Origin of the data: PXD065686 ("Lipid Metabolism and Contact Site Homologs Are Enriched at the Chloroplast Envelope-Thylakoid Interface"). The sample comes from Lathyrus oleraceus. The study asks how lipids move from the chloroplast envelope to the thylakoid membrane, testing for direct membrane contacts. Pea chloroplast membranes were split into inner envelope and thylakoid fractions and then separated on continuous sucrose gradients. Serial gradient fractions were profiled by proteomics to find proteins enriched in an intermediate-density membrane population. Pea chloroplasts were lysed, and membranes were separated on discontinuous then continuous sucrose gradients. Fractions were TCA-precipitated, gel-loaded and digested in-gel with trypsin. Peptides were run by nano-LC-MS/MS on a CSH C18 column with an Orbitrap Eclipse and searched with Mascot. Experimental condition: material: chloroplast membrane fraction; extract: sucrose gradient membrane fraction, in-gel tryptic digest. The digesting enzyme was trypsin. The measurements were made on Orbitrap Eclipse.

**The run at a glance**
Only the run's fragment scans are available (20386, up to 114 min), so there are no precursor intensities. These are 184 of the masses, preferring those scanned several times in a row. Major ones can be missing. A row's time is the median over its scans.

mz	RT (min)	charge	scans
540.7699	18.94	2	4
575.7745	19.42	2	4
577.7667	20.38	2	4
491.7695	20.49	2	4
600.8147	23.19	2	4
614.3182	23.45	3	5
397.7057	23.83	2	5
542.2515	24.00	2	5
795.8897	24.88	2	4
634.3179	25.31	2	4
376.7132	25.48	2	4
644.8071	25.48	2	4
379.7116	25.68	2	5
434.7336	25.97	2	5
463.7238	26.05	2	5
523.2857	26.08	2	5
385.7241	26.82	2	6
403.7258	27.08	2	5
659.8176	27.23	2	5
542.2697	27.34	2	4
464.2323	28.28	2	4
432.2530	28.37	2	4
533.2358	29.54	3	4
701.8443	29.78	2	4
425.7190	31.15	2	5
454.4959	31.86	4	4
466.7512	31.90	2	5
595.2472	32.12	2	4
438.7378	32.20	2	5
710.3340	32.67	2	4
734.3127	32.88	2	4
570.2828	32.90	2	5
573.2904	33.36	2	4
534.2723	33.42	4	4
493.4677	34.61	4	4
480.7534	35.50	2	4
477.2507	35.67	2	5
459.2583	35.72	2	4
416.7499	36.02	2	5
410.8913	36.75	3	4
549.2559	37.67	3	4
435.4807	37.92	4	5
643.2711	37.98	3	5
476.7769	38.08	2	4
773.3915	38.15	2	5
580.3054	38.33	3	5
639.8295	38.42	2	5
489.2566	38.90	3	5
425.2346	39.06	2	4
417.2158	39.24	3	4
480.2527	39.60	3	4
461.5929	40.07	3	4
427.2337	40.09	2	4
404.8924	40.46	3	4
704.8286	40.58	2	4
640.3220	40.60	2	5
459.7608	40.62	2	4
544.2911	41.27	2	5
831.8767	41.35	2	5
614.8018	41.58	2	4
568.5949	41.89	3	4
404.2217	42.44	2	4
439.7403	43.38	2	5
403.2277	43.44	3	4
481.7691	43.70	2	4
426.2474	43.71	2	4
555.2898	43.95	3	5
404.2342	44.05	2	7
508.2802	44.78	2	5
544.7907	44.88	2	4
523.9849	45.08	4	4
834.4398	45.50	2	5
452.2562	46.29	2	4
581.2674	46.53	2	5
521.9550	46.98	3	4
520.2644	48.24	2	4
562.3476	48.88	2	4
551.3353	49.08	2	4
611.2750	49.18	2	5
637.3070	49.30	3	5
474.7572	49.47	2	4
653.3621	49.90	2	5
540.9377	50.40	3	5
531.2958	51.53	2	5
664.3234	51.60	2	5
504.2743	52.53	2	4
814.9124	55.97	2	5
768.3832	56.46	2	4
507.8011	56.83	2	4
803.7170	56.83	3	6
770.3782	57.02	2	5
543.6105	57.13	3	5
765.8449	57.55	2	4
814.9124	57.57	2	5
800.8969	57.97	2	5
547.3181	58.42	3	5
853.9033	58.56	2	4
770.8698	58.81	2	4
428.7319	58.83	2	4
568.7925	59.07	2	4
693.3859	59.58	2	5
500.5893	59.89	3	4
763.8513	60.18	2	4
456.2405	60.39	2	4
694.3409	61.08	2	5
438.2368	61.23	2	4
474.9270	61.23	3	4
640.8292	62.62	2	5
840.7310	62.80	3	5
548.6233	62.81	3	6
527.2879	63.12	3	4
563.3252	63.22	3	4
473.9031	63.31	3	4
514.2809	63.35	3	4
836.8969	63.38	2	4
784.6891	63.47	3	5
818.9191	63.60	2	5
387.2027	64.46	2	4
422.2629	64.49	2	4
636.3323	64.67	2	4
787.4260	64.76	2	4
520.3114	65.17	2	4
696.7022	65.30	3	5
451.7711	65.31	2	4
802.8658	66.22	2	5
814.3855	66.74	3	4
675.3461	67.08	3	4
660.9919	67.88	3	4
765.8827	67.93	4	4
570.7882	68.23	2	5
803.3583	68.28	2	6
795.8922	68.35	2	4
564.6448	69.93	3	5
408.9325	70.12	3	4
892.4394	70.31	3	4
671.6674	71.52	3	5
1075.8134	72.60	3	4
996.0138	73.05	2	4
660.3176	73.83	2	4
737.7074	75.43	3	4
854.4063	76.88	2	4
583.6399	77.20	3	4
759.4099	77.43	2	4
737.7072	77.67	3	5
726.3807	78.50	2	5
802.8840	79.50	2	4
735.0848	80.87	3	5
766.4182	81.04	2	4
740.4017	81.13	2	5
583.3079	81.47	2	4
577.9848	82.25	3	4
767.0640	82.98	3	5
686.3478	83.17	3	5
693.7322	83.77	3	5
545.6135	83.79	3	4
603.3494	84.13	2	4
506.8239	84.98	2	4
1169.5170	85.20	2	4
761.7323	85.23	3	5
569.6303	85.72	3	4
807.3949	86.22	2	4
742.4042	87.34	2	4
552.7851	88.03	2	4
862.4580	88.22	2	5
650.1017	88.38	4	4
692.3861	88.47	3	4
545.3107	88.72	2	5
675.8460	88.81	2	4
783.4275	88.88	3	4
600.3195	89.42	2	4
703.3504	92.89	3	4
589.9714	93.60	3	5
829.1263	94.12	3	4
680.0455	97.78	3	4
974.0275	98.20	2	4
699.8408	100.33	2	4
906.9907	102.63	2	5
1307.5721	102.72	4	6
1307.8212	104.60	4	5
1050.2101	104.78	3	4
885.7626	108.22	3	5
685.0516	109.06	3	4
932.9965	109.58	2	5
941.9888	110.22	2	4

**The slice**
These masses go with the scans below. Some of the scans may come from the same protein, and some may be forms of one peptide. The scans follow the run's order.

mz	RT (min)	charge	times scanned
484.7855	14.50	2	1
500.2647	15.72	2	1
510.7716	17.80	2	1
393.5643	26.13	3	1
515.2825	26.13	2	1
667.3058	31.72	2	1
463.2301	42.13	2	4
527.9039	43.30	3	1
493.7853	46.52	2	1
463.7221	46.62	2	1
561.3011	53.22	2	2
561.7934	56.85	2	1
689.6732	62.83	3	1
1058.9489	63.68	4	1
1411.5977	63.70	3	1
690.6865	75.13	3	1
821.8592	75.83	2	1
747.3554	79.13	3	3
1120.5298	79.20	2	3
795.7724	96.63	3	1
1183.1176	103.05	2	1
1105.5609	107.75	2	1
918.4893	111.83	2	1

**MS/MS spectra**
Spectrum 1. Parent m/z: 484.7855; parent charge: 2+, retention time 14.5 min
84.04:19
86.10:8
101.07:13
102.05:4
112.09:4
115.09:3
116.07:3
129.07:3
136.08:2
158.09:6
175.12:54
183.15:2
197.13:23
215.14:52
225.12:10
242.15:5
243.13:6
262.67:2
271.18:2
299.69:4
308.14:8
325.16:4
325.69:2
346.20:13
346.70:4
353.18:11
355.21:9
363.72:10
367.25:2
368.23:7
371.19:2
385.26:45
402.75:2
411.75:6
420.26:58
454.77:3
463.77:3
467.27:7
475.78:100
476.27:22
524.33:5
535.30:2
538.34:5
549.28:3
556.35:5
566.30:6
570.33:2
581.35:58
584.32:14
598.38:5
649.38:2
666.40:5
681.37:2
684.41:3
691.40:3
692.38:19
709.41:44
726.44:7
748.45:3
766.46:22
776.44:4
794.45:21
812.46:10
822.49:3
Suggested sequence: ELQGRPLR [0.99]
Source protein: RRM domain-containing protein (KIW84_023984, A0A9D4YED9)
Peak labels: y1 at 175.12 | y3 at 385.26 | y4²⁺ at 271.18 | y5 at 598.38 | y5²⁺ at 299.69 | y6 at 726.44 | y6²⁺ at 363.72 | y7²⁺ at 420.26 | b2 at 243.13 | b3 at 371.19 | b5 at 584.32 | b6 at 681.37 | b7 at 794.45 | y1-NH3 at 158.09 | y3-H2O at 367.25 | y3-NH3 at 368.23 | y4-NH3 at 524.33 | y4-NH3²⁺ at 262.67 | y5-NH3 at 581.35 | y6-NH3 at 709.41 | y6-NH3²⁺ at 355.21 | y7-NH3 at 822.49 | y7-NH3²⁺ at 411.75 | b2-H2O at 225.12 | b3-H2O at 353.18 | b5-H2O at 566.30 | b7-H2O at 776.44 | a1 at 102.05 | a2 at 215.14 | a7 at 766.46 | precursor-H2O²⁺ at 475.78 | precursor-NH3²⁺ at 476.27 | internal LQ at 242.15 | immonium E-H2O at 84.04 | immonium L/I at 86.10 | immonium Q at 101.07 | immonium R-NH3 at 112.09

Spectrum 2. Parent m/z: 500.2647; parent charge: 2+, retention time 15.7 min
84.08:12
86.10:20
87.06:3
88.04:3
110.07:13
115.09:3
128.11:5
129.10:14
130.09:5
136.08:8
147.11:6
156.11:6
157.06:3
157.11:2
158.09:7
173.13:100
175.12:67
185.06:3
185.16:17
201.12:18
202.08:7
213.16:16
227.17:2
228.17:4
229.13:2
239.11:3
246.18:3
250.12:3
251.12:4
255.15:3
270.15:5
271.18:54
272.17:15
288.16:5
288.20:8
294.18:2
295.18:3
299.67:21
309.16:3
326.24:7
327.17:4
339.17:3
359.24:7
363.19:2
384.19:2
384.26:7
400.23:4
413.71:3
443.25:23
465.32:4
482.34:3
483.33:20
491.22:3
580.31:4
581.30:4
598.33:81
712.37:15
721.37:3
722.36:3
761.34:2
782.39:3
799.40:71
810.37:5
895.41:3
Suggested sequence: unidentified

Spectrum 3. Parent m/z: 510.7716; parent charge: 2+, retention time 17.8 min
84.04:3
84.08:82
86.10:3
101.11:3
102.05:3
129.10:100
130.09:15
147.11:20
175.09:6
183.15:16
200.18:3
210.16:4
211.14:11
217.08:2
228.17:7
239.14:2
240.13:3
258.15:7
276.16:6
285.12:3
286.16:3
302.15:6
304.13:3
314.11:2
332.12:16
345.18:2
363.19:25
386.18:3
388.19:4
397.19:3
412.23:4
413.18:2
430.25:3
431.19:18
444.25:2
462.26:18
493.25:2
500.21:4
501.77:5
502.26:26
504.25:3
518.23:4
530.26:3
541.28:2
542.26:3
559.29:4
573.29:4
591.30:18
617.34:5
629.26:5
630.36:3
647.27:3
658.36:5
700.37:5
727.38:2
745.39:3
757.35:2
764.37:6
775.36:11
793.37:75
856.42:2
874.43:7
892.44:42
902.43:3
Suggested sequence: KVW[Oxidation]EVSEK [0.90]
Source protein: Protochlorophyllide reductase, chloroplastic (3PCR, Q01289)
Peak labels: y1 at 147.11 | y2 at 276.16 | y3 at 363.19 | y4 at 462.26 | y5 at 591.30 | y6 at 793.37 | y6²⁺ at 397.19 | y7 at 892.44 | b2 at 228.17 | b3 at 430.25 | b4 at 559.29 | b5 at 658.36 | b6 at 745.39 | b7 at 874.43 | y1-H2O at 129.10 | y1-NH3 at 130.09 | y2-H2O at 258.15 | y3-H2O at 345.18 | y4-H2O at 444.25 | y5-H2O at 573.29 | y6-H2O at 775.36 | y6-H2O²⁺ at 388.19 | b2-H2O at 210.16 | b2-NH3 at 211.14 | b3-H2O at 412.23 | b4-H2O at 541.28 | b4-NH3 at 542.26 | b6-H2O at 727.38 | b7-H2O at 856.42 | a1 at 101.11 | a2 at 200.18 | a5 at 630.36 | precursor-H2O²⁺ at 501.77 | precursor-NH3²⁺ at 502.26 | internal SE at 217.08 | internal VW[Oxidation] at 302.15 | internal W[Oxidation]E-CO at 304.13 | internal W[Oxidation]E-H2O at 314.11 | internal W[Oxidation]E at 332.12 | internal VW[Oxidation]E-H2O at 413.18 | internal VW[Oxidation]E at 431.19 | internal W[Oxidation]EVS at 518.23 | internal VW[Oxidation]EV at 530.26 | immonium E-H2O at 84.04 | immonium K-NH3 at 84.08 | immonium E at 102.05

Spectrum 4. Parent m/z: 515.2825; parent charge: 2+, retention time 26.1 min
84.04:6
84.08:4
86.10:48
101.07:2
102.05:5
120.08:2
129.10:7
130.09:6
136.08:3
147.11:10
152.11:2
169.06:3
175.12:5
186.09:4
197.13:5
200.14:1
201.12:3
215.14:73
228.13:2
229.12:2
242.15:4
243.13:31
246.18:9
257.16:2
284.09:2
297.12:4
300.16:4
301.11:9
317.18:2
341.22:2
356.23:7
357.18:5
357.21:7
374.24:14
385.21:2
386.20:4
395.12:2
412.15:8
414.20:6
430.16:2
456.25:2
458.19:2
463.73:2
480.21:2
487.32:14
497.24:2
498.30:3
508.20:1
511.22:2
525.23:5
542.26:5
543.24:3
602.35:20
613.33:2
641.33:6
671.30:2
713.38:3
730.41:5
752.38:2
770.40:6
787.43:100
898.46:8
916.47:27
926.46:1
Suggested sequence: LEGQDIQVK [0.99]
Source protein: Large ribosomal subunit protein uL6c (KIW84_012907, A0A9D5GXB0)
Peak labels: y1 at 147.11 | y2 at 246.18 | y3 at 374.24 | y4 at 487.32 | y5 at 602.35 | y6 at 730.41 | y7 at 787.43 | y8 at 916.47 | b2 at 243.13 | b3 at 300.16 | b5 at 543.24 | y1-H2O at 129.10 | y1-NH3 at 130.09 | y3-H2O at 356.23 | y3-NH3 at 357.21 | y6-NH3 at 713.38 | y8-H2O at 898.46 | b5-H2O at 525.23 | a2 at 215.14 | internal GQ at 186.09 | internal QV-CO at 200.14 | internal DI-CO at 201.12 | internal QV at 228.13 | internal DI at 229.12 | internal IQ at 242.15 | internal GQD at 301.11 | internal IQV at 341.22 | internal QDI at 357.18 | internal GQDI at 414.20 | internal EGQD at 430.16 | internal DIQV at 456.25 | immonium E-H2O at 84.04 | immonium K-NH3 at 84.08 | immonium L/I at 86.10 | immonium Q at 101.07 | immonium E at 102.05

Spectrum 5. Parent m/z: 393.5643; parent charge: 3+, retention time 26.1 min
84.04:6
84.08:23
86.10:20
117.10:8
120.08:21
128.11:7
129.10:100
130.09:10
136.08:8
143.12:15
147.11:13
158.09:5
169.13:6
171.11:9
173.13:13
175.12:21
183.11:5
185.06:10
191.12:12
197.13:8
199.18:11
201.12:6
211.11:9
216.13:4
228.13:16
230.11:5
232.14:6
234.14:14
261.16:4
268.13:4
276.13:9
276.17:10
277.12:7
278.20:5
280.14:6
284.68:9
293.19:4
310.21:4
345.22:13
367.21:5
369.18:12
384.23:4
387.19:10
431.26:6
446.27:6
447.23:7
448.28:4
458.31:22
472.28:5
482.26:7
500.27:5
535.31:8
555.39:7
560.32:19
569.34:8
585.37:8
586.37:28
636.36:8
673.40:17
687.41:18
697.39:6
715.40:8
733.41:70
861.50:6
Suggested sequence: VAFKPTSTISK [0.99]
Source protein: Chorismate synthase (KIW84_064972, A0A9D5A8Z2)
Peak labels: y1 at 147.11 | y2 at 234.14 | y4 at 448.28 | y5 at 535.31 | y6 at 636.36 | y7 at 733.41 | y7²⁺ at 367.21 | y8 at 861.50 | y8²⁺ at 431.26 | b2 at 171.11 | b4 at 446.27 | y1-H2O at 129.10 | y1-NH3 at 130.09 | y2-H2O at 216.13 | y7-H2O at 715.40 | a2 at 143.12 | internal PTST at 387.19 | internal PTSTI at 500.27 | immonium K-NH3 at 84.08 | immonium L/I at 86.10 | immonium F at 120.08

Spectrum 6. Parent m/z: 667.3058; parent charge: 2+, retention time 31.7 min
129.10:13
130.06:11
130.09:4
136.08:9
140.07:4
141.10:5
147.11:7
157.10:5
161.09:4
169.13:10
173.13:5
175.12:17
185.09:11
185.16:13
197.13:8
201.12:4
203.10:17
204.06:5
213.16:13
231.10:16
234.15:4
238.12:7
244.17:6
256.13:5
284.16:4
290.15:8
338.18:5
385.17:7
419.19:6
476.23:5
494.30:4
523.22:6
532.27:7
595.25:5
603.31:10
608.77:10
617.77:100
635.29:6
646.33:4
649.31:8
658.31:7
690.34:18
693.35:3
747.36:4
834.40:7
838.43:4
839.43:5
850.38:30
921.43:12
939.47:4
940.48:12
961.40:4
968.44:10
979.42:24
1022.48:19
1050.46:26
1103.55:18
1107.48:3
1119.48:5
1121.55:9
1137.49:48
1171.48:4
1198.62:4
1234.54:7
Suggested sequence: VPSAEC[Carbamidomethyl]SALEDR [0.99]
Source protein: tRNA (guanine(37)-N1)-methyltransferase (KIW84_056945, A0A9D5AM42)
Peak labels: y1 at 175.12 | y2 at 290.15 | y3 at 419.19 | y4 at 532.27 | y5 at 603.31 | y6 at 690.34 | y7 at 850.38 | y8 at 979.42 | y9 at 1050.46 | y10 at 1137.49 | y11 at 1234.54 | y11²⁺ at 617.77 | b2 at 197.13 | b3 at 284.16 | y8-H2O at 961.40 | y10-H2O at 1119.48 | y11-H2O²⁺ at 608.77 | a2 at 169.13 | precursor-H2O²⁺ at 658.31 | internal PS-CO at 157.10 | internal PS at 185.09 | internal PSA-H2O at 238.12 | internal PSA at 256.13 | internal PSAE at 385.17

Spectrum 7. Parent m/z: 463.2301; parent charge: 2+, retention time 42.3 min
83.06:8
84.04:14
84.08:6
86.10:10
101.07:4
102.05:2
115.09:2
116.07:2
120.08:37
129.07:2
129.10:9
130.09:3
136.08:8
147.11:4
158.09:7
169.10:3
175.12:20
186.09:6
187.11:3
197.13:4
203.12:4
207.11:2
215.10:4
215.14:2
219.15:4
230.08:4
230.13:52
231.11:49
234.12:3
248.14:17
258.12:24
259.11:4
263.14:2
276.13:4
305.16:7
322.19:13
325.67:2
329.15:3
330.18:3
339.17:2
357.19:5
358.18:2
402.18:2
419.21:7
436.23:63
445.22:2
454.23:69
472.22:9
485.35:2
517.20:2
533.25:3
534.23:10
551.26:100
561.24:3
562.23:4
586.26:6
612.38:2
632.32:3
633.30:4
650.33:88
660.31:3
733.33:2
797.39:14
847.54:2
Suggested sequence: QFVDNFR [0.99]
Source protein: Protochlorophyllide reductase, chloroplastic (3PCR, Q01289)
Peak labels: y1 at 175.12 | y2 at 322.19 | y3 at 436.23 | y4 at 551.26 | y5 at 650.33 | y5²⁺ at 325.67 | y6 at 797.39 | b2 at 276.13 | y1-NH3 at 158.09 | y2-NH3 at 305.16 | y3-NH3 at 419.21 | y4-H2O at 533.25 | y4-NH3 at 534.23 | y5-H2O at 632.32 | y5-NH3 at 633.30 | b2-H2O at 258.12 | b2-NH3 at 259.11 | b3-H2O at 357.19 | b3-NH3 at 358.18 | b4-H2O at 472.22 | b5-H2O at 586.26 | b6-H2O at 733.33 | a1 at 101.07 | a2 at 248.14 | precursor-H2O²⁺ at 454.23 | internal VD-CO at 187.11 | internal VD at 215.10 | internal DN at 230.08 | internal VDN at 329.15 | immonium Q-NH3 at 84.04 | immonium F at 120.08

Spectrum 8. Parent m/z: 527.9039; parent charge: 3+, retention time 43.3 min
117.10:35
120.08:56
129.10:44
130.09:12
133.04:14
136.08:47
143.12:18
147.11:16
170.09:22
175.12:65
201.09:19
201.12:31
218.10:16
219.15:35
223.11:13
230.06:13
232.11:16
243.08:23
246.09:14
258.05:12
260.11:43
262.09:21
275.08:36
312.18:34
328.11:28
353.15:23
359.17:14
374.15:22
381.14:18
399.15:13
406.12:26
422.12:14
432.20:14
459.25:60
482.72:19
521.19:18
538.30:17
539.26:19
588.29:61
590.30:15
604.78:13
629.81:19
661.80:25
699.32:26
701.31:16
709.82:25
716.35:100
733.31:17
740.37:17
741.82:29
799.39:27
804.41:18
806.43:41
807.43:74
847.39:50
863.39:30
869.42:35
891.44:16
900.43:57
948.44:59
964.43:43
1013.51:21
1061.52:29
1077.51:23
Suggested sequence: VC[Carbamidomethyl]NMLTM[Oxidation]QEFHR [0.95]
Source protein: Protochlorophyllide reductase, chloroplastic (3PCR, Q01289)
Peak labels: y1 at 175.12 | y2 at 312.18 | y3 at 459.25 | y4 at 588.29 | y5 at 716.35 | y6 at 863.39 | y6²⁺ at 432.20 | y7 at 964.43 | y7²⁺ at 482.72 | y8 at 1077.51 | y8²⁺ at 539.26 | y9²⁺ at 604.78 | y10²⁺ at 661.80 | y11²⁺ at 741.82 | b2 at 260.11 | b3 at 374.15 | y5-NH3 at 699.32 | y6-CH4SO at 799.39 | y7-CH4SO at 900.43 | y8-CH4SO at 1013.51 | y10-CH4SO²⁺ at 629.81 | y11-CH4SO²⁺ at 709.82 | y11-NH3²⁺ at 733.31 | b6-H2O at 701.31 | a2 at 232.11 | internal C[Carbamidomethyl]NM at 406.12 | immonium F at 120.08 | immonium C(cam) at 133.04

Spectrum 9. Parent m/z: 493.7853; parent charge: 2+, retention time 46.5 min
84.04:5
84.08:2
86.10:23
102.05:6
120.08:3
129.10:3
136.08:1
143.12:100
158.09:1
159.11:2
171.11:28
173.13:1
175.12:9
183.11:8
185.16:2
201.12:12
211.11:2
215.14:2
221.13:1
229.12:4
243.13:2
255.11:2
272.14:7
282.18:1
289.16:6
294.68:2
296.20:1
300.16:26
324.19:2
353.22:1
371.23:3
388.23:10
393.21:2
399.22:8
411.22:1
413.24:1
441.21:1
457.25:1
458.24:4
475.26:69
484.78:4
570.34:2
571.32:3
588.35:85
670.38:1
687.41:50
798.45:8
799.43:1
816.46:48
Suggested sequence: GIEVISVNR [0.99]
Source protein: NAD(P)-binding domain-containing protein (KIW84_024032, A0A9D4YFR8)
Peak labels: y1 at 175.12 | y2 at 289.16 | y3 at 388.23 | y4 at 475.26 | y5 at 588.35 | y5²⁺ at 294.68 | y6 at 687.41 | y7 at 816.46 | b2 at 171.11 | b3 at 300.16 | b4 at 399.22 | y1-NH3 at 158.09 | y2-NH3 at 272.14 | y4-H2O at 457.25 | y4-NH3 at 458.24 | y5-H2O at 570.34 | y5-NH3 at 571.32 | y6-NH3 at 670.38 | y7-H2O at 798.45 | y7-NH3 at 799.43 | a2 at 143.12 | a4 at 371.23 | precursor-H2O²⁺ at 484.78 | internal IS-CO at 173.13 | internal IS-H2O at 183.11 | internal IS at 201.12 | internal EV-H2O at 211.11 | internal IE-CO at 215.14 | internal EV at 229.12 | internal IE at 243.13 | immonium E-H2O at 84.04 | immonium L/I at 86.10 | immonium E at 102.05

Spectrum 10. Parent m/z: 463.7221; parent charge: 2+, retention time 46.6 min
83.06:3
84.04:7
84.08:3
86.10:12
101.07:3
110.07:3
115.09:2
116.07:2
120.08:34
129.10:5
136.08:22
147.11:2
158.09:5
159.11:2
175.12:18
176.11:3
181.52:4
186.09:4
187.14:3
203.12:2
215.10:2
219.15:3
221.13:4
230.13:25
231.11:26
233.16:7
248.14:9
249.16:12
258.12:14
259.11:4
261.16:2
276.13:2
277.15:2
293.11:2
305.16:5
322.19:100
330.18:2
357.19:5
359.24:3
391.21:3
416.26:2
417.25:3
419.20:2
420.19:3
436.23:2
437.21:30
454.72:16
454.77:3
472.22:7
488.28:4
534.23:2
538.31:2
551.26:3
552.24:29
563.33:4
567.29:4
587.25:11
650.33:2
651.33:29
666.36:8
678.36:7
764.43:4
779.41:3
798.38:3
Compared with scan 7, the neutral mass is about 0.98 Da heavier. Recurring here: that scan's b2, y1 and y2. Moved by the same mass: scan 7's y3 to 437.21, y4 to 552.24, y6 to 798.38.
Suggested sequence: QFVDN[Deamidated]FR [0.99]
Source protein: Protochlorophyllide reductase, chloroplastic (3PCR, Q01289)
Peak labels: y1 at 175.12 | y2 at 322.19 | y3 at 437.21 | y4 at 552.24 | y6 at 798.38 | b2 at 276.13 | y1-NH3 at 158.09 | y2-NH3 at 305.16 | y3-H2O at 419.20 | y3-NH3 at 420.19 | y4-H2O at 534.23 | b2-H2O at 258.12 | b2-NH3 at 259.11 | b3-H2O at 357.19 | b4-H2O at 472.22 | b5-H2O at 587.25 | a1 at 101.07 | a2 at 248.14 | precursor-H2O²⁺ at 454.72 | internal VD at 215.10 | immonium Q-NH3 at 84.04 | immonium F at 120.08

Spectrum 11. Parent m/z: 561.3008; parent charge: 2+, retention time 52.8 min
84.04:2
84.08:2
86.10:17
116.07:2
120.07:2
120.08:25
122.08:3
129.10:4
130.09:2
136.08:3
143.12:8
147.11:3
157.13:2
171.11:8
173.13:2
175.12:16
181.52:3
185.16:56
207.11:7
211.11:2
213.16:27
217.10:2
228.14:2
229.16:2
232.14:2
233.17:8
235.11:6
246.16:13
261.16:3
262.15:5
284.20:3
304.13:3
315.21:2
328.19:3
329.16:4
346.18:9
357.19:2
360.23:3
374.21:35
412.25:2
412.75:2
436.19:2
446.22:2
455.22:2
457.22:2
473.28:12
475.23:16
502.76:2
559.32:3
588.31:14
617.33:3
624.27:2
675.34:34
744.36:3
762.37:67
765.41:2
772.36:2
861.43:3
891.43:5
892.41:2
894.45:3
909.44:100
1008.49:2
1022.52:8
Suggested sequence: VLFSSIENGR [0.99]
Source protein: Peroxisome assembly protein 22 (KIW84_057376, A0A9D4X341)
Peak labels: y1 at 175.12 | y2 at 232.14 | y3 at 346.18 | y4 at 475.23 | y5 at 588.31 | y6 at 675.34 | y7 at 762.37 | y8 at 909.44 | y8²⁺ at 455.22 | y9 at 1022.52 | b2 at 213.16 | b3 at 360.23 | y4-H2O at 457.22 | y7-H2O at 744.36 | y8-H2O at 891.43 | y8-NH3 at 892.41 | y8-H2O²⁺ at 446.22 | y9-H2O²⁺ at 502.76 | a2 at 185.16 | internal FS-CO at 207.11 | internal FS-H2O at 217.10 | internal LF-CO at 233.17 | internal FS at 235.11 | internal LF at 261.16 | immonium E-H2O at 84.04 | immonium L/I at 86.10 | immonium F at 120.08

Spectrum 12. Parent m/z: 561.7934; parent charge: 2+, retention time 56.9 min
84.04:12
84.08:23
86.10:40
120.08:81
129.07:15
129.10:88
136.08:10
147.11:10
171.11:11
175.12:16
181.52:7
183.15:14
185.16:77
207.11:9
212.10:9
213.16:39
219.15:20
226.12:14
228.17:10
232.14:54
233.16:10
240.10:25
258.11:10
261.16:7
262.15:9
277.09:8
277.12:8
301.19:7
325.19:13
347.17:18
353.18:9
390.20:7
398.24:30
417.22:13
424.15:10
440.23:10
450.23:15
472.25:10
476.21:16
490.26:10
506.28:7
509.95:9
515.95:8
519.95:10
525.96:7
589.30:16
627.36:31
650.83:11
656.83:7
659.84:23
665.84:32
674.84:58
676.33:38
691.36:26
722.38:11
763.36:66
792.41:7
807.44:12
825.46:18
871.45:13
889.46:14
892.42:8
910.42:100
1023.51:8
Relative to scan 11, the neutral mass is about 0.99 Da heavier. Recurring here: scan 11's b2, y1 and y2. Shifted by that mass: scan 11's y3 to 347.17, y4 to 476.21, y5 to 589.30, y6 to 676.33, y7 to 763.36.
Suggested sequence: VLFSSIEN[Deamidated]GR [0.99]
Source protein: Peroxisome assembly protein 22 (KIW84_057376, A0A9D4X341)
Peak labels: y1 at 175.12 | y2 at 232.14 | y3 at 347.17 | y4 at 476.21 | y5 at 589.30 | y6 at 676.33 | y7 at 763.36 | y8 at 910.42 | y9 at 1023.51 | b2 at 213.16 | y8-H2O at 892.42 | a2 at 185.16 | internal LF-CO at 233.16 | internal LF at 261.16 | immonium E-H2O at 84.04 | immonium L/I at 86.10 | immonium F at 120.08

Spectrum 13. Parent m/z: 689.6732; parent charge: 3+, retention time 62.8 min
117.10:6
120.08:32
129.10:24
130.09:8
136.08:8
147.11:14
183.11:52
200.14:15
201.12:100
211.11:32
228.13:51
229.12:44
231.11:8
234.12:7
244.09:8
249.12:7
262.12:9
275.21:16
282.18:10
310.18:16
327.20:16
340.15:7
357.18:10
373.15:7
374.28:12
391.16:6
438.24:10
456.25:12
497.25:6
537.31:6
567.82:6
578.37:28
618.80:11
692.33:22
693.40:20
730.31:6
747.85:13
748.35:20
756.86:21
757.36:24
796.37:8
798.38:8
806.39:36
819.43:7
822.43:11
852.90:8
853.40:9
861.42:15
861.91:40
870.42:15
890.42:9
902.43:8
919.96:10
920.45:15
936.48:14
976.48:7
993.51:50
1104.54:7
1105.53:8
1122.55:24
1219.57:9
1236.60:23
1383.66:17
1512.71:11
Suggested sequence: EVVQVEFNEGNEDGFVKK [0.99]
Source protein: Rhodanese-like domain-containing protein 4A, chloroplastic (KIW84_033341, A0A9D4Y122)
Peak labels: y1 at 147.11 | y2 at 275.21 | y3 at 374.28 | y5 at 578.37 | y6 at 693.40 | y7 at 822.43 | y8 at 936.48 | y9 at 993.51 | y9²⁺ at 497.25 | y10 at 1122.55 | y11 at 1236.60 | y11²⁺ at 618.80 | y12 at 1383.66 | y12²⁺ at 692.33 | y13 at 1512.71 | y13²⁺ at 756.86 | y14²⁺ at 806.39 | y15²⁺ at 870.42 | y16²⁺ at 919.96 | b2 at 229.12 | b4 at 456.25 | y1-H2O at 129.10 | y1-NH3 at 130.09 | y9-NH3 at 976.48 | y10-H2O at 1104.54 | y10-NH3 at 1105.53 | y11-NH3 at 1219.57 | y13-H2O²⁺ at 747.85 | y13-NH3²⁺ at 748.35 | y15-H2O²⁺ at 861.42 | y15-NH3²⁺ at 861.91 | b2-H2O at 211.11 | b3-H2O at 310.18 | b4-H2O at 438.24 | b5-H2O at 537.31 | a2 at 201.12 | internal VQ-CO at 200.14 | internal VQ at 228.13 | internal FN-CO at 234.12 | internal NE at 244.09 | internal FN at 262.12 | internal VVQ at 327.20 | internal QVE at 357.18 | internal EFN-H2O at 373.15 | internal EFN at 391.16 | immonium F at 120.08 | y13²⁺ M+1 at 757.36

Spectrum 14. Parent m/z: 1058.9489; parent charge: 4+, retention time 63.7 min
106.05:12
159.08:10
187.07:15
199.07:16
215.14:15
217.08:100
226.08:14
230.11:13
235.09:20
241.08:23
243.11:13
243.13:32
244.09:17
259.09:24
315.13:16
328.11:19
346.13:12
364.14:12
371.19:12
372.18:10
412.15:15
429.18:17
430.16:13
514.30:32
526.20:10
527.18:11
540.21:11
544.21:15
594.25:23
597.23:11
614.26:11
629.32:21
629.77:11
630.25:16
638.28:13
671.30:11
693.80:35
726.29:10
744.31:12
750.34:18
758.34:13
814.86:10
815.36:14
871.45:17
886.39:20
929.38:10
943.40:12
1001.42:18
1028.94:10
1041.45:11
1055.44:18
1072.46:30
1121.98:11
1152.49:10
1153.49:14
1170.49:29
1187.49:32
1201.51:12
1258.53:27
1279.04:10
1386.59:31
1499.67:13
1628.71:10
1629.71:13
Suggested sequence: AENEGEKQDADAQLEGENQNADAQLEGENQDADTQLEES [0.90]
Source protein: RRM domain-containing protein (KIW84_023984, A0A9D4YED9)
Peak labels: y1 at 106.05 | y2 at 235.09 | y3 at 364.14 | b3 at 315.13 | b7 at 758.34 | b8 at 886.39 | b9 at 1001.42 | b10 at 1072.46 | b11 at 1187.49 | b11²⁺ at 594.25 | b12 at 1258.53 | b12²⁺ at 629.77 | b13 at 1386.59 | b13²⁺ at 693.80 | b14 at 1499.67 | b14²⁺ at 750.34 | b15 at 1628.71 | b15²⁺ at 814.86 | b19²⁺ at 1028.94 | y2-H2O at 217.08 | y3-H2O at 346.13 | b10-NH3 at 1055.44 | b22-NH3²⁺ at 1170.49 | internal EG-CO at 159.08 | internal EG at 187.07 | internal LE-CO at 215.14 | internal EN-H2O at 226.08 | internal TQ at 230.11 | internal EE-H2O at 241.08 | internal NQ at 243.11 | internal LE at 243.13 | internal EN at 244.09 | internal EE at 259.09 | internal QLE at 371.19 | internal LEE at 372.18 | internal GENQ at 429.18 | internal ENEG at 430.16 | b15²⁺ M+1 at 815.36 | b15 M+1 at 1629.71

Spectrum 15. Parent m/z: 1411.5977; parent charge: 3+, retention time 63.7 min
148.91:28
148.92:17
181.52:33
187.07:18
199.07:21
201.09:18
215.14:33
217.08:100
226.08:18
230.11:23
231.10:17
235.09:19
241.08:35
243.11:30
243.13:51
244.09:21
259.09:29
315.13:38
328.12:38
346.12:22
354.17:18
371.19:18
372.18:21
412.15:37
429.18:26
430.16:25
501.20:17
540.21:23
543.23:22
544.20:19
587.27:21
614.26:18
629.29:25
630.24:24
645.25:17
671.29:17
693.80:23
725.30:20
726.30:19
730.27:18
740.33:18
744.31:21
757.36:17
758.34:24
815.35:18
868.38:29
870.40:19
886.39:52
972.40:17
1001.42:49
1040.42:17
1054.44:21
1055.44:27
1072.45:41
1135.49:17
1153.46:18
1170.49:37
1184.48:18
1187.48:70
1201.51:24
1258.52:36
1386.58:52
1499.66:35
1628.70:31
Same neutral mass as scan 14, in a different charge state and at about the same time. Shared peaks include scan 14's b10, b11, b12, b13, b13²⁺, b14, b15 and y2.
Suggested sequence: AENEGEKQDADAQLEGENQNADAQLEGENQDADTQLEES [0.90]
Source protein: RRM domain-containing protein (KIW84_023984, A0A9D4YED9)
Peak labels: y2 at 235.09 | y10 at 1135.49 | b2 at 201.09 | b3 at 315.13 | b5 at 501.20 | b6 at 630.24 | b7 at 758.34 | b8 at 886.39 | b9 at 1001.42 | b10 at 1072.45 | b11 at 1187.48 | b12 at 1258.52 | b13 at 1386.58 | b13²⁺ at 693.80 | b14 at 1499.66 | b15 at 1628.70 | y2-H2O at 217.08 | y3-H2O at 346.12 | y5-H2O at 587.27 | b7-H2O at 740.33 | b8-H2O at 868.38 | b10-H2O at 1054.44 | b10-NH3 at 1055.44 | b22-NH3²⁺ at 1170.49 | internal EG at 187.07 | internal LE-CO at 215.14 | internal EN-H2O at 226.08 | internal TQ at 230.11 | internal EE-CO at 231.10 | internal EE-H2O at 241.08 | internal NQ at 243.11 | internal LE at 243.13 | internal EN at 244.09 | internal EE at 259.09 | internal QLE at 371.19 | internal GENQ at 429.18 | internal ENEG at 430.16

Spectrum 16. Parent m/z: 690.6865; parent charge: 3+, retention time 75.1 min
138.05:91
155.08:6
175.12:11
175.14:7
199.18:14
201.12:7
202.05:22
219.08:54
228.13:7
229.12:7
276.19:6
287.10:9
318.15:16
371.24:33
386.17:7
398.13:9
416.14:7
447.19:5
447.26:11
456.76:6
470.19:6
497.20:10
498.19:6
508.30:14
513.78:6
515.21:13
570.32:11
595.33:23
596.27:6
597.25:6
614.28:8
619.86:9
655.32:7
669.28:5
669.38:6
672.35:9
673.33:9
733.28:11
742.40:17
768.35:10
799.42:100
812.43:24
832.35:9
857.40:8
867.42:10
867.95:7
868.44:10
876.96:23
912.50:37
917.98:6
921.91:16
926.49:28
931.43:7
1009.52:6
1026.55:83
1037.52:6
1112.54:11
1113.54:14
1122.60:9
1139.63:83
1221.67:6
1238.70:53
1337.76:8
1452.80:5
Suggested sequence: AM[Oxidation]VEGNDVVLNLGFSHPVR [0.99]
Source protein: Large ribosomal subunit protein uL6c (KIW84_012907, A0A9D5GXB0)
Peak labels: y1 at 175.12 | y3 at 371.24 | y4 at 508.30 | y5 at 595.33 | y6 at 742.40 | y7 at 799.42 | y8 at 912.50 | y8²⁺ at 456.76 | y9 at 1026.55 | y9²⁺ at 513.78 | y10 at 1139.63 | y10²⁺ at 570.32 | y11 at 1238.70 | y11²⁺ at 619.86 | y12 at 1337.76 | y13 at 1452.80 | y15²⁺ at 812.43 | y16²⁺ at 876.96 | y17²⁺ at 926.49 | b2 at 219.08 | b3 at 318.15 | b4 at 447.19 | b7 at 733.28 | b8 at 832.35 | b9 at 931.43 | y9-NH3 at 1009.52 | y10-NH3 at 1122.60 | y11-NH3 at 1221.67 | y16-H2O²⁺ at 867.95 | y16-NH3²⁺ at 868.44 | y17-NH3²⁺ at 917.98 | b2-CH4SO at 155.08 | b7-CH4SO at 669.28 | b8-CH4SO at 768.35 | b9-CH4SO at 867.42 | internal VE-CO at 201.12 | internal LN at 228.13 | internal VE at 229.12 | internal GND at 287.10 | internal GNDV at 386.17 | internal EGND at 416.14

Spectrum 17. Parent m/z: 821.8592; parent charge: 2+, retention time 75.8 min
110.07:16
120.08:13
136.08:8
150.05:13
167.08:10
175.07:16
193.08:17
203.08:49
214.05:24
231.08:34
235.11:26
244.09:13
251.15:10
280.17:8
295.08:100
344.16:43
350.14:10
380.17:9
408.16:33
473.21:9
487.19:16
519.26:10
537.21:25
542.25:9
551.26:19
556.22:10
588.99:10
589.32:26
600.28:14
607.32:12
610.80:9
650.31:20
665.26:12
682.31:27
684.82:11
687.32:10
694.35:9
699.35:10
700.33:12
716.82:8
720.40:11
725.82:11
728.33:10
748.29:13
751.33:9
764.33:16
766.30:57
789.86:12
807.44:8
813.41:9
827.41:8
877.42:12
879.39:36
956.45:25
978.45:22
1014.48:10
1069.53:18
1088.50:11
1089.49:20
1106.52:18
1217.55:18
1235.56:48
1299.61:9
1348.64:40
Suggested sequence: M[Oxidation]M[Oxidation]LEQVLHSFDSSS [0.99]
Source protein: PsbP domain-containing protein 2 (KIW84_051923, A0A9D5ABA6)
Peak labels: y2 at 193.08 | y7 at 766.30 | y8 at 879.39 | y9 at 978.45 | y10 at 1106.52 | y11 at 1235.56 | y12 at 1348.64 | b2 at 295.08 | b3 at 408.16 | b4 at 537.21 | b5 at 665.26 | b6 at 764.33 | b7 at 877.42 | b8 at 1014.48 | b9²⁺ at 551.26 | b11²⁺ at 682.31 | b12²⁺ at 725.82 | y2-H2O at 175.07 | y7-H2O at 748.29 | y10-H2O at 1088.50 | y10-NH3 at 1089.49 | y11-H2O at 1217.55 | b2-CH4SO at 231.08 | b3-CH4SO at 344.16 | b4-CH4SO at 473.21 | b6-CH4SO at 700.33 | b9-H2O²⁺ at 542.25 | b11-CH4SO at 1299.61 | b12-H2O²⁺ at 716.82 | a3 at 380.17 | precursor-CH4SO²⁺ at 789.86 | internal SF at 235.11 | internal LH at 251.15 | internal SFD at 350.14 | internal HSFD at 487.19 | immonium H at 110.07 | immonium F at 120.08

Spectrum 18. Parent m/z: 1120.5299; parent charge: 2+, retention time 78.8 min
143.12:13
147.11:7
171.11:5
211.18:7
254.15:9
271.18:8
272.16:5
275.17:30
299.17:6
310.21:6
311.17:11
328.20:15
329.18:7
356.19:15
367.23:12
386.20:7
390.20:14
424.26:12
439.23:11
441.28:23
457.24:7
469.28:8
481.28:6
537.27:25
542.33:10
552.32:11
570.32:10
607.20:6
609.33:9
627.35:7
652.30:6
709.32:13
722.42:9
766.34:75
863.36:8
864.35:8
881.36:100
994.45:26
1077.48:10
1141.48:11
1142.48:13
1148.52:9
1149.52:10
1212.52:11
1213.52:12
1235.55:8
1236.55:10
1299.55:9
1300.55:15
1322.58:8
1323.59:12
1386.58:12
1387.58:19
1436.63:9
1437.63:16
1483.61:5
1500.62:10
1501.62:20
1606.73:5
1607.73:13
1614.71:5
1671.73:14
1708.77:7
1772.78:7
Suggested sequence: GLAGGLTGLNSSAM[Oxidation]IDGGDFDGAK [0.99]
Source protein: Protochlorophyllide reductase, chloroplastic (3PCR, Q01289)
Peak labels: y1 at 147.11 | y3 at 275.17 | y4 at 390.20 | y5 at 537.27 | y6 at 652.30 | y7 at 709.32 | y8 at 766.34 | y9 at 881.36 | y10 at 994.45 | y11 at 1141.48 | y12 at 1212.52 | y13 at 1299.55 | y14 at 1386.58 | y15 at 1500.62 | b2 at 171.11 | b4 at 299.17 | b5 at 356.19 | b6 at 469.28 | b7 at 570.32 | b8 at 627.35 | y9-H2O at 863.36 | y11-CH4SO at 1077.48 | y12-CH4SO at 1148.52 | y13-CH4SO at 1235.55 | y14-CH4SO at 1322.58 | y15-CH4SO at 1436.63 | y15-NH3 at 1483.61 | y17-CH4SO at 1606.73 | b7-H2O at 552.32 | b8-H2O at 609.33 | b9-H2O at 722.42 | a2 at 143.12 | a4 at 271.18 | a5 at 328.20 | a6 at 441.28 | a7 at 542.33 | internal GLT-H2O at 254.15 | internal GLT at 272.16 | internal GGLT at 329.18 | internal TGLN at 386.20 | y11 M+1 at 1142.48 | y12-CH4SO M+1 at 1149.52 | y12 M+1 at 1213.52 | y13-CH4SO M+1 at 1236.55 | y13 M+1 at 1300.55 | y14 M+1 at 1387.58

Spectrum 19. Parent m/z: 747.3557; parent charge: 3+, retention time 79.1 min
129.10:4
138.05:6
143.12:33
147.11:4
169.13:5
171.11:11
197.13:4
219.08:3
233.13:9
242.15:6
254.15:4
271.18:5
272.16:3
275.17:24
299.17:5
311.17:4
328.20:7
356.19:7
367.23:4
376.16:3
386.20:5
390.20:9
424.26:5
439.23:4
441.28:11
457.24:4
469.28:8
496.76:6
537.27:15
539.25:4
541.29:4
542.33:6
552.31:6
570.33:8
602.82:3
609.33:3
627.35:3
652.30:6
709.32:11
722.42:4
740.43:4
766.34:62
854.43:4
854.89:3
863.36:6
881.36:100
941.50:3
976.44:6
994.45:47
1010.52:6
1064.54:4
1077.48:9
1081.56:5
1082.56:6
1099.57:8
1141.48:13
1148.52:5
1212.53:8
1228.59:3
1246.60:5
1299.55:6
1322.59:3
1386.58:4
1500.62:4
Same neutral mass as scan 18, at another charge and at about the same time. The peaks in common include scan 18's y8, y9, y10, y11, y12, y13, y14 and y15.
Suggested sequence: GLAGGLTGLNSSAM[Oxidation]IDGGDFDGAK [0.99]
Source protein: Protochlorophyllide reductase, chloroplastic (3PCR, Q01289)
Peak labels: y1 at 147.11 | y3 at 275.17 | y4 at 390.20 | y5 at 537.27 | y6 at 652.30 | y7 at 709.32 | y8 at 766.34 | y9 at 881.36 | y10 at 994.45 | y11 at 1141.48 | y12 at 1212.53 | y13 at 1299.55 | y14 at 1386.58 | y15 at 1500.62 | b2 at 171.11 | b3 at 242.15 | b4 at 299.17 | b5 at 356.19 | b6 at 469.28 | b7 at 570.33 | b8 at 627.35 | b9 at 740.43 | b11 at 941.50 | b13 at 1099.57 | b14 at 1246.60 | y1-H2O at 129.10 | y9-H2O at 863.36 | y10-H2O at 976.44 | y11-CH4SO at 1077.48 | y12-CH4SO at 1148.52 | y14-CH4SO at 1322.59 | b7-H2O at 552.31 | b8-H2O at 609.33 | b9-H2O at 722.42 | b12-H2O at 1010.52 | b13-H2O at 1081.56 | b13-NH3 at 1082.56 | b14-H2O at 1228.59 | a2 at 143.12 | a4 at 271.18 | a5 at 328.20 | a6 at 441.28 | a7 at 542.33 | internal AM[Oxidation] at 219.08 | internal GLT-H2O at 254.15 | internal GLT at 272.16 | internal M[Oxidation]ID at 376.16 | internal TGLN at 386.20

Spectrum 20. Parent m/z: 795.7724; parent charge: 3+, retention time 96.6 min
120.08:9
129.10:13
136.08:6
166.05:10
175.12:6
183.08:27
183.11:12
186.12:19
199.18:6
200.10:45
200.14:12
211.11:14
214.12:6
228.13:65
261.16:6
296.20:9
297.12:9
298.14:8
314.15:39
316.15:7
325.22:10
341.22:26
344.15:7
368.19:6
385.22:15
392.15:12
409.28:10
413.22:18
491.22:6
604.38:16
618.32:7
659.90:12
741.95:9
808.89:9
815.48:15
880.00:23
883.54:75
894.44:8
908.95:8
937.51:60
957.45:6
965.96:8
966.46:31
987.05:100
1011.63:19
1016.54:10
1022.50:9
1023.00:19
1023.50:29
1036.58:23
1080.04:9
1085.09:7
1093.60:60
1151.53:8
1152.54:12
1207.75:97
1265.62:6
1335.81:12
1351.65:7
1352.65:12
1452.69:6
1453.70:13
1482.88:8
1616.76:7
Suggested sequence: AQNVVDEFFQPVKPTLGQIVR [0.99]
Source protein: Peroxisome assembly protein 22 (KIW84_057376, A0A9D4X341)
Peak labels: y1 at 175.12 | y8 at 883.54 | y9 at 1011.63 | y11 at 1207.75 | y11²⁺ at 604.38 | y12 at 1335.81 | y13 at 1482.88 | y13²⁺ at 741.95 | y14²⁺ at 815.48 | y15²⁺ at 880.00 | y16²⁺ at 937.51 | y17²⁺ at 987.05 | y18²⁺ at 1036.58 | y19²⁺ at 1093.60 | b2 at 200.10 | b3 at 314.15 | b4 at 413.22 | y12-NH3²⁺ at 659.90 | y19-NH3²⁺ at 1085.09 | b2-NH3 at 183.08 | b3-NH3 at 297.12 | a4 at 385.22 | internal NV-CO at 186.12 | internal NV at 214.12 | internal PVK at 325.22 | internal QIV at 341.22 | internal VDE at 344.15 | internal DEF at 392.15 | internal VDEF at 491.22 | immonium F at 120.08

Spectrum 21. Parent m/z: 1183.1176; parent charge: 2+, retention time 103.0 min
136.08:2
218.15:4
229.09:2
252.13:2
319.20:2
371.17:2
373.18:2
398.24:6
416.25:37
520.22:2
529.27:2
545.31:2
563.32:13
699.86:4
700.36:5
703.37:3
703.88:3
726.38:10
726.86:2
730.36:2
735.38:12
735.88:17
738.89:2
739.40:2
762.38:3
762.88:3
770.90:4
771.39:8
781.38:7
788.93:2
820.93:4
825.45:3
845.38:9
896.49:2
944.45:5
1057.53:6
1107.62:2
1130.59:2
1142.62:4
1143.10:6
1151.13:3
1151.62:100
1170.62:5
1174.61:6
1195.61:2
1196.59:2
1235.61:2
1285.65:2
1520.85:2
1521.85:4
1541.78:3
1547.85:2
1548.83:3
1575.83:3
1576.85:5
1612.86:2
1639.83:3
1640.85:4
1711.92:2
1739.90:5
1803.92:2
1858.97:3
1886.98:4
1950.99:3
Suggested sequence: RSEM[Oxidation]PLDVLINNAAVYFPTAK [0.99]
Source protein: Protochlorophyllide reductase, chloroplastic (3PCR, Q01289)
Peak labels: y2 at 218.15 | y3 at 319.20 | y4 at 416.25 | y5 at 563.32 | y6 at 726.38 | y7 at 825.45 | y8 at 896.49 | y11 at 1195.61 | y14 at 1520.85 | b3 at 373.18 | b4 at 520.22 | b6 at 730.36 | b7 at 845.38 | b8 at 944.45 | b9 at 1057.53 | b10 at 1170.62 | b12²⁺ at 699.86 | b13²⁺ at 735.38 | b14²⁺ at 770.90 | b15 at 1639.83 | y4-H2O at 398.24 | y5-H2O at 545.31 | b7-CH4SO at 781.38 | b13-NH3²⁺ at 726.86 | b14-NH3²⁺ at 762.38 | a10 at 1142.62 | precursor-NH3²⁺ at 1174.61 | internal NNAA at 371.17 | immonium Y at 136.08 | b12²⁺ M+1 at 700.36 | b13²⁺ M+1 at 735.88 | b14-NH3²⁺ M+1 at 762.88 | y14 M+1 at 1521.85

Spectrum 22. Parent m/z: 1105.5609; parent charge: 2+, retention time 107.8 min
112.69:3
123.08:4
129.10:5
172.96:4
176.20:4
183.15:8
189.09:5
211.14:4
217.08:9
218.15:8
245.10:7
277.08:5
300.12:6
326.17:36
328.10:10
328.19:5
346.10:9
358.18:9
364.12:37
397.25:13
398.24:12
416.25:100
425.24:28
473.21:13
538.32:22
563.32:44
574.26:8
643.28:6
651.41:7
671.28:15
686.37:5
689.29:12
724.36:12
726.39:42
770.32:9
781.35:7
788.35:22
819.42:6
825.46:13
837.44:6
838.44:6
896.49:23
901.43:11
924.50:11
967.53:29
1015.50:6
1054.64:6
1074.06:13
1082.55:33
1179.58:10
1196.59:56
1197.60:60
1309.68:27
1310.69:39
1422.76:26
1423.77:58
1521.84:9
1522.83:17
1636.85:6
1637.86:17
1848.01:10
Compared with scan 21, this peptide measures about 155.11 Da lighter. The peaks in common include that scan's y2, y4, y5, y6, y7 and y8.
Suggested sequence: SEM[Oxidation]PLDVLINN[Deamidated]AAVYFPTAK [0.98]
Source protein: Protochlorophyllide reductase, chloroplastic (3PCR, Q01289)
Peak labels: y2 at 218.15 | y4 at 416.25 | y5 at 563.32 | y6 at 726.39 | y7 at 825.46 | y8 at 896.49 | y9 at 967.53 | y10 at 1082.55 | y11 at 1196.59 | y12 at 1309.68 | y13 at 1422.76 | y14 at 1521.84 | y15 at 1636.85 | b2 at 217.08 | b3 at 364.12 | b5 at 574.26 | b6 at 689.29 | b7 at 788.35 | b8 at 901.43 | y1-H2O at 129.10 | y4-H2O at 398.24 | y11-NH3 at 1179.58 | b3-CH4SO at 300.12 | b3-H2O at 346.10 | b6-H2O at 671.28 | b7-CH4SO at 724.36 | b8-CH4SO at 837.44 | a2 at 189.09 | internal PL-CO at 183.15 | internal PL at 211.14 | internal M[Oxidation]P at 245.10 | internal EM[Oxidation] at 277.08 | internal PLD at 326.17 | internal LDV at 328.19 | internal M[Oxidation]PL at 358.18 | internal PLDV at 425.24 | internal M[Oxidation]PLD at 473.21 | internal PLDVL at 538.32 | internal PLDVLI at 651.41 | b8-CH4SO M+1 at 838.44 | y11 M+1 at 1197.60 | y12 M+1 at 1310.69

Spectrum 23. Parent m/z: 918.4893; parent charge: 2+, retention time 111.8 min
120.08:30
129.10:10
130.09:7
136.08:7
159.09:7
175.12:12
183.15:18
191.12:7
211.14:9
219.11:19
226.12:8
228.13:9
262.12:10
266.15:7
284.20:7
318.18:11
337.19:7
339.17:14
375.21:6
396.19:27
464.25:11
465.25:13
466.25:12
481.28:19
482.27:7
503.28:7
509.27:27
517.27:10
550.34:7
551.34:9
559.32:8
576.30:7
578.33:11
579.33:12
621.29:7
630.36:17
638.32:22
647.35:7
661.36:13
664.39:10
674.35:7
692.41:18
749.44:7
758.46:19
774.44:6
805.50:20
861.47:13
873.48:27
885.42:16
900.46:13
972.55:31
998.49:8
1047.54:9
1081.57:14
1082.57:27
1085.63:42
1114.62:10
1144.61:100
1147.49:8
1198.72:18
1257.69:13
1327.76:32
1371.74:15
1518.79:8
Suggested sequence: FAVFNLPWSLSAQDIK [0.99]
Source protein: RRM domain-containing protein (KIW84_023984, A0A9D4YED9)
Peak labels: y4 at 503.28 | y6 at 661.36 | y7 at 774.44 | y8 at 861.47 | y9 at 1047.54 | y10 at 1144.61 | y11 at 1257.69 | y12 at 1371.74 | y13 at 1518.79 | b2 at 219.11 | b3 at 318.18 | b4 at 465.25 | y1-H2O at 129.10 | y1-NH3 at 130.09 | a2 at 191.12 | internal FNL at 375.21 | immonium F at 120.08 | immonium W at 159.09

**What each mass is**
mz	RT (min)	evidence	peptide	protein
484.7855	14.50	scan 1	ELQGRPLR	RRM domain-containing protein (A0A9D4YED9)
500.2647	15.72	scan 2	no label	-
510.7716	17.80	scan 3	KVW[Oxidation]EVSEK	3PCR
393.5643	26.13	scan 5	VAFKPTSTISK	Chorismate synthase (A0A9D5A8Z2)
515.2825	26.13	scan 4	LEGQDIQVK	Large ribosomal subunit protein uL6c (A0A9D5GXB0)
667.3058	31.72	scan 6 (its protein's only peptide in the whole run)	VPSAEC[Carbamidomethyl]SALEDR	tRNA (guanine(37)-N1)-methyltransferase (A0A9D5AM42) (rests on one peptide)
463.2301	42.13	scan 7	QFVDNFR	3PCR
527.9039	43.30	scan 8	VC[Carbamidomethyl]NMLTM[Oxidation]QEFHR	3PCR
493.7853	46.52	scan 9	GIEVISVNR	NAD(P)-binding domain-containing protein (A0A9D4YFR8)
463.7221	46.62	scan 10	QFVDN[Deamidated]FR	3PCR
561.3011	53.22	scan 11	VLFSSIENGR	Peroxisome assembly protein 22 (A0A9D4X341)
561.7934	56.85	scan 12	VLFSSIEN[Deamidated]GR	Peroxisome assembly protein 22 (A0A9D4X341)
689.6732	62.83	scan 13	EVVQVEFNEGNEDGFVKK	Rhodanese-like domain-containing protein 4A, chloroplastic (A0A9D4Y122)
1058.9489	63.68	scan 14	AENEGEKQDADAQLEGENQNADAQLEGENQDADTQLEES	RRM domain-containing protein (A0A9D4YED9)
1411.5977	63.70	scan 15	AENEGEKQDADAQLEGENQNADAQLEGENQDADTQLEES	RRM domain-containing protein (A0A9D4YED9)
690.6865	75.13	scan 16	AM[Oxidation]VEGNDVVLNLGFSHPVR	Large ribosomal subunit protein uL6c (A0A9D5GXB0)
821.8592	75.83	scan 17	M[Oxidation]M[Oxidation]LEQVLHSFDSSS	PsbP domain-containing protein 2 (A0A9D5ABA6)
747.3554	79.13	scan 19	GLAGGLTGLNSSAM[Oxidation]IDGGDFDGAK	3PCR
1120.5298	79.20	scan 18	GLAGGLTGLNSSAM[Oxidation]IDGGDFDGAK	3PCR
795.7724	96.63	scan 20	AQNVVDEFFQPVKPTLGQIVR	Peroxisome assembly protein 22 (A0A9D4X341)
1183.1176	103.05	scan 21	RSEM[Oxidation]PLDVLINNAAVYFPTAK	3PCR
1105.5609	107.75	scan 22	SEM[Oxidation]PLDVLINN[Deamidated]AAVYFPTAK	3PCR
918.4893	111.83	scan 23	FAVFNLPWSLSAQDIK	RRM domain-containing protein (A0A9D4YED9)

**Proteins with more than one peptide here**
- Scans 1, 14, 15 and 23: 3 peptides of RRM domain-containing protein (KIW84_023984, A0A9D4YED9). These scans cover residues 89-104, 250-257 and 267-305 of its 305 residues.
- Scans 3, 7, 8, 10, 18, 19, 21 and 22: 6 peptides of Protochlorophyllide reductase, chloroplastic (3PCR, Q01289). These scans cover residues 153-180, 249-272, 279-290 and 387-394 of its 399 residues.
- Scans 4 and 16: 2 peptides of Large ribosomal subunit protein uL6c (KIW84_012907, A0A9D5GXB0). These scans cover residues 85-93 and 163-181 of its 247 residues.
- Scans 11, 12 and 20: 2 peptides of Peroxisome assembly protein 22 (KIW84_057376, A0A9D4X341). These scans cover residues 107-127 and 211-220 of its 278 residues.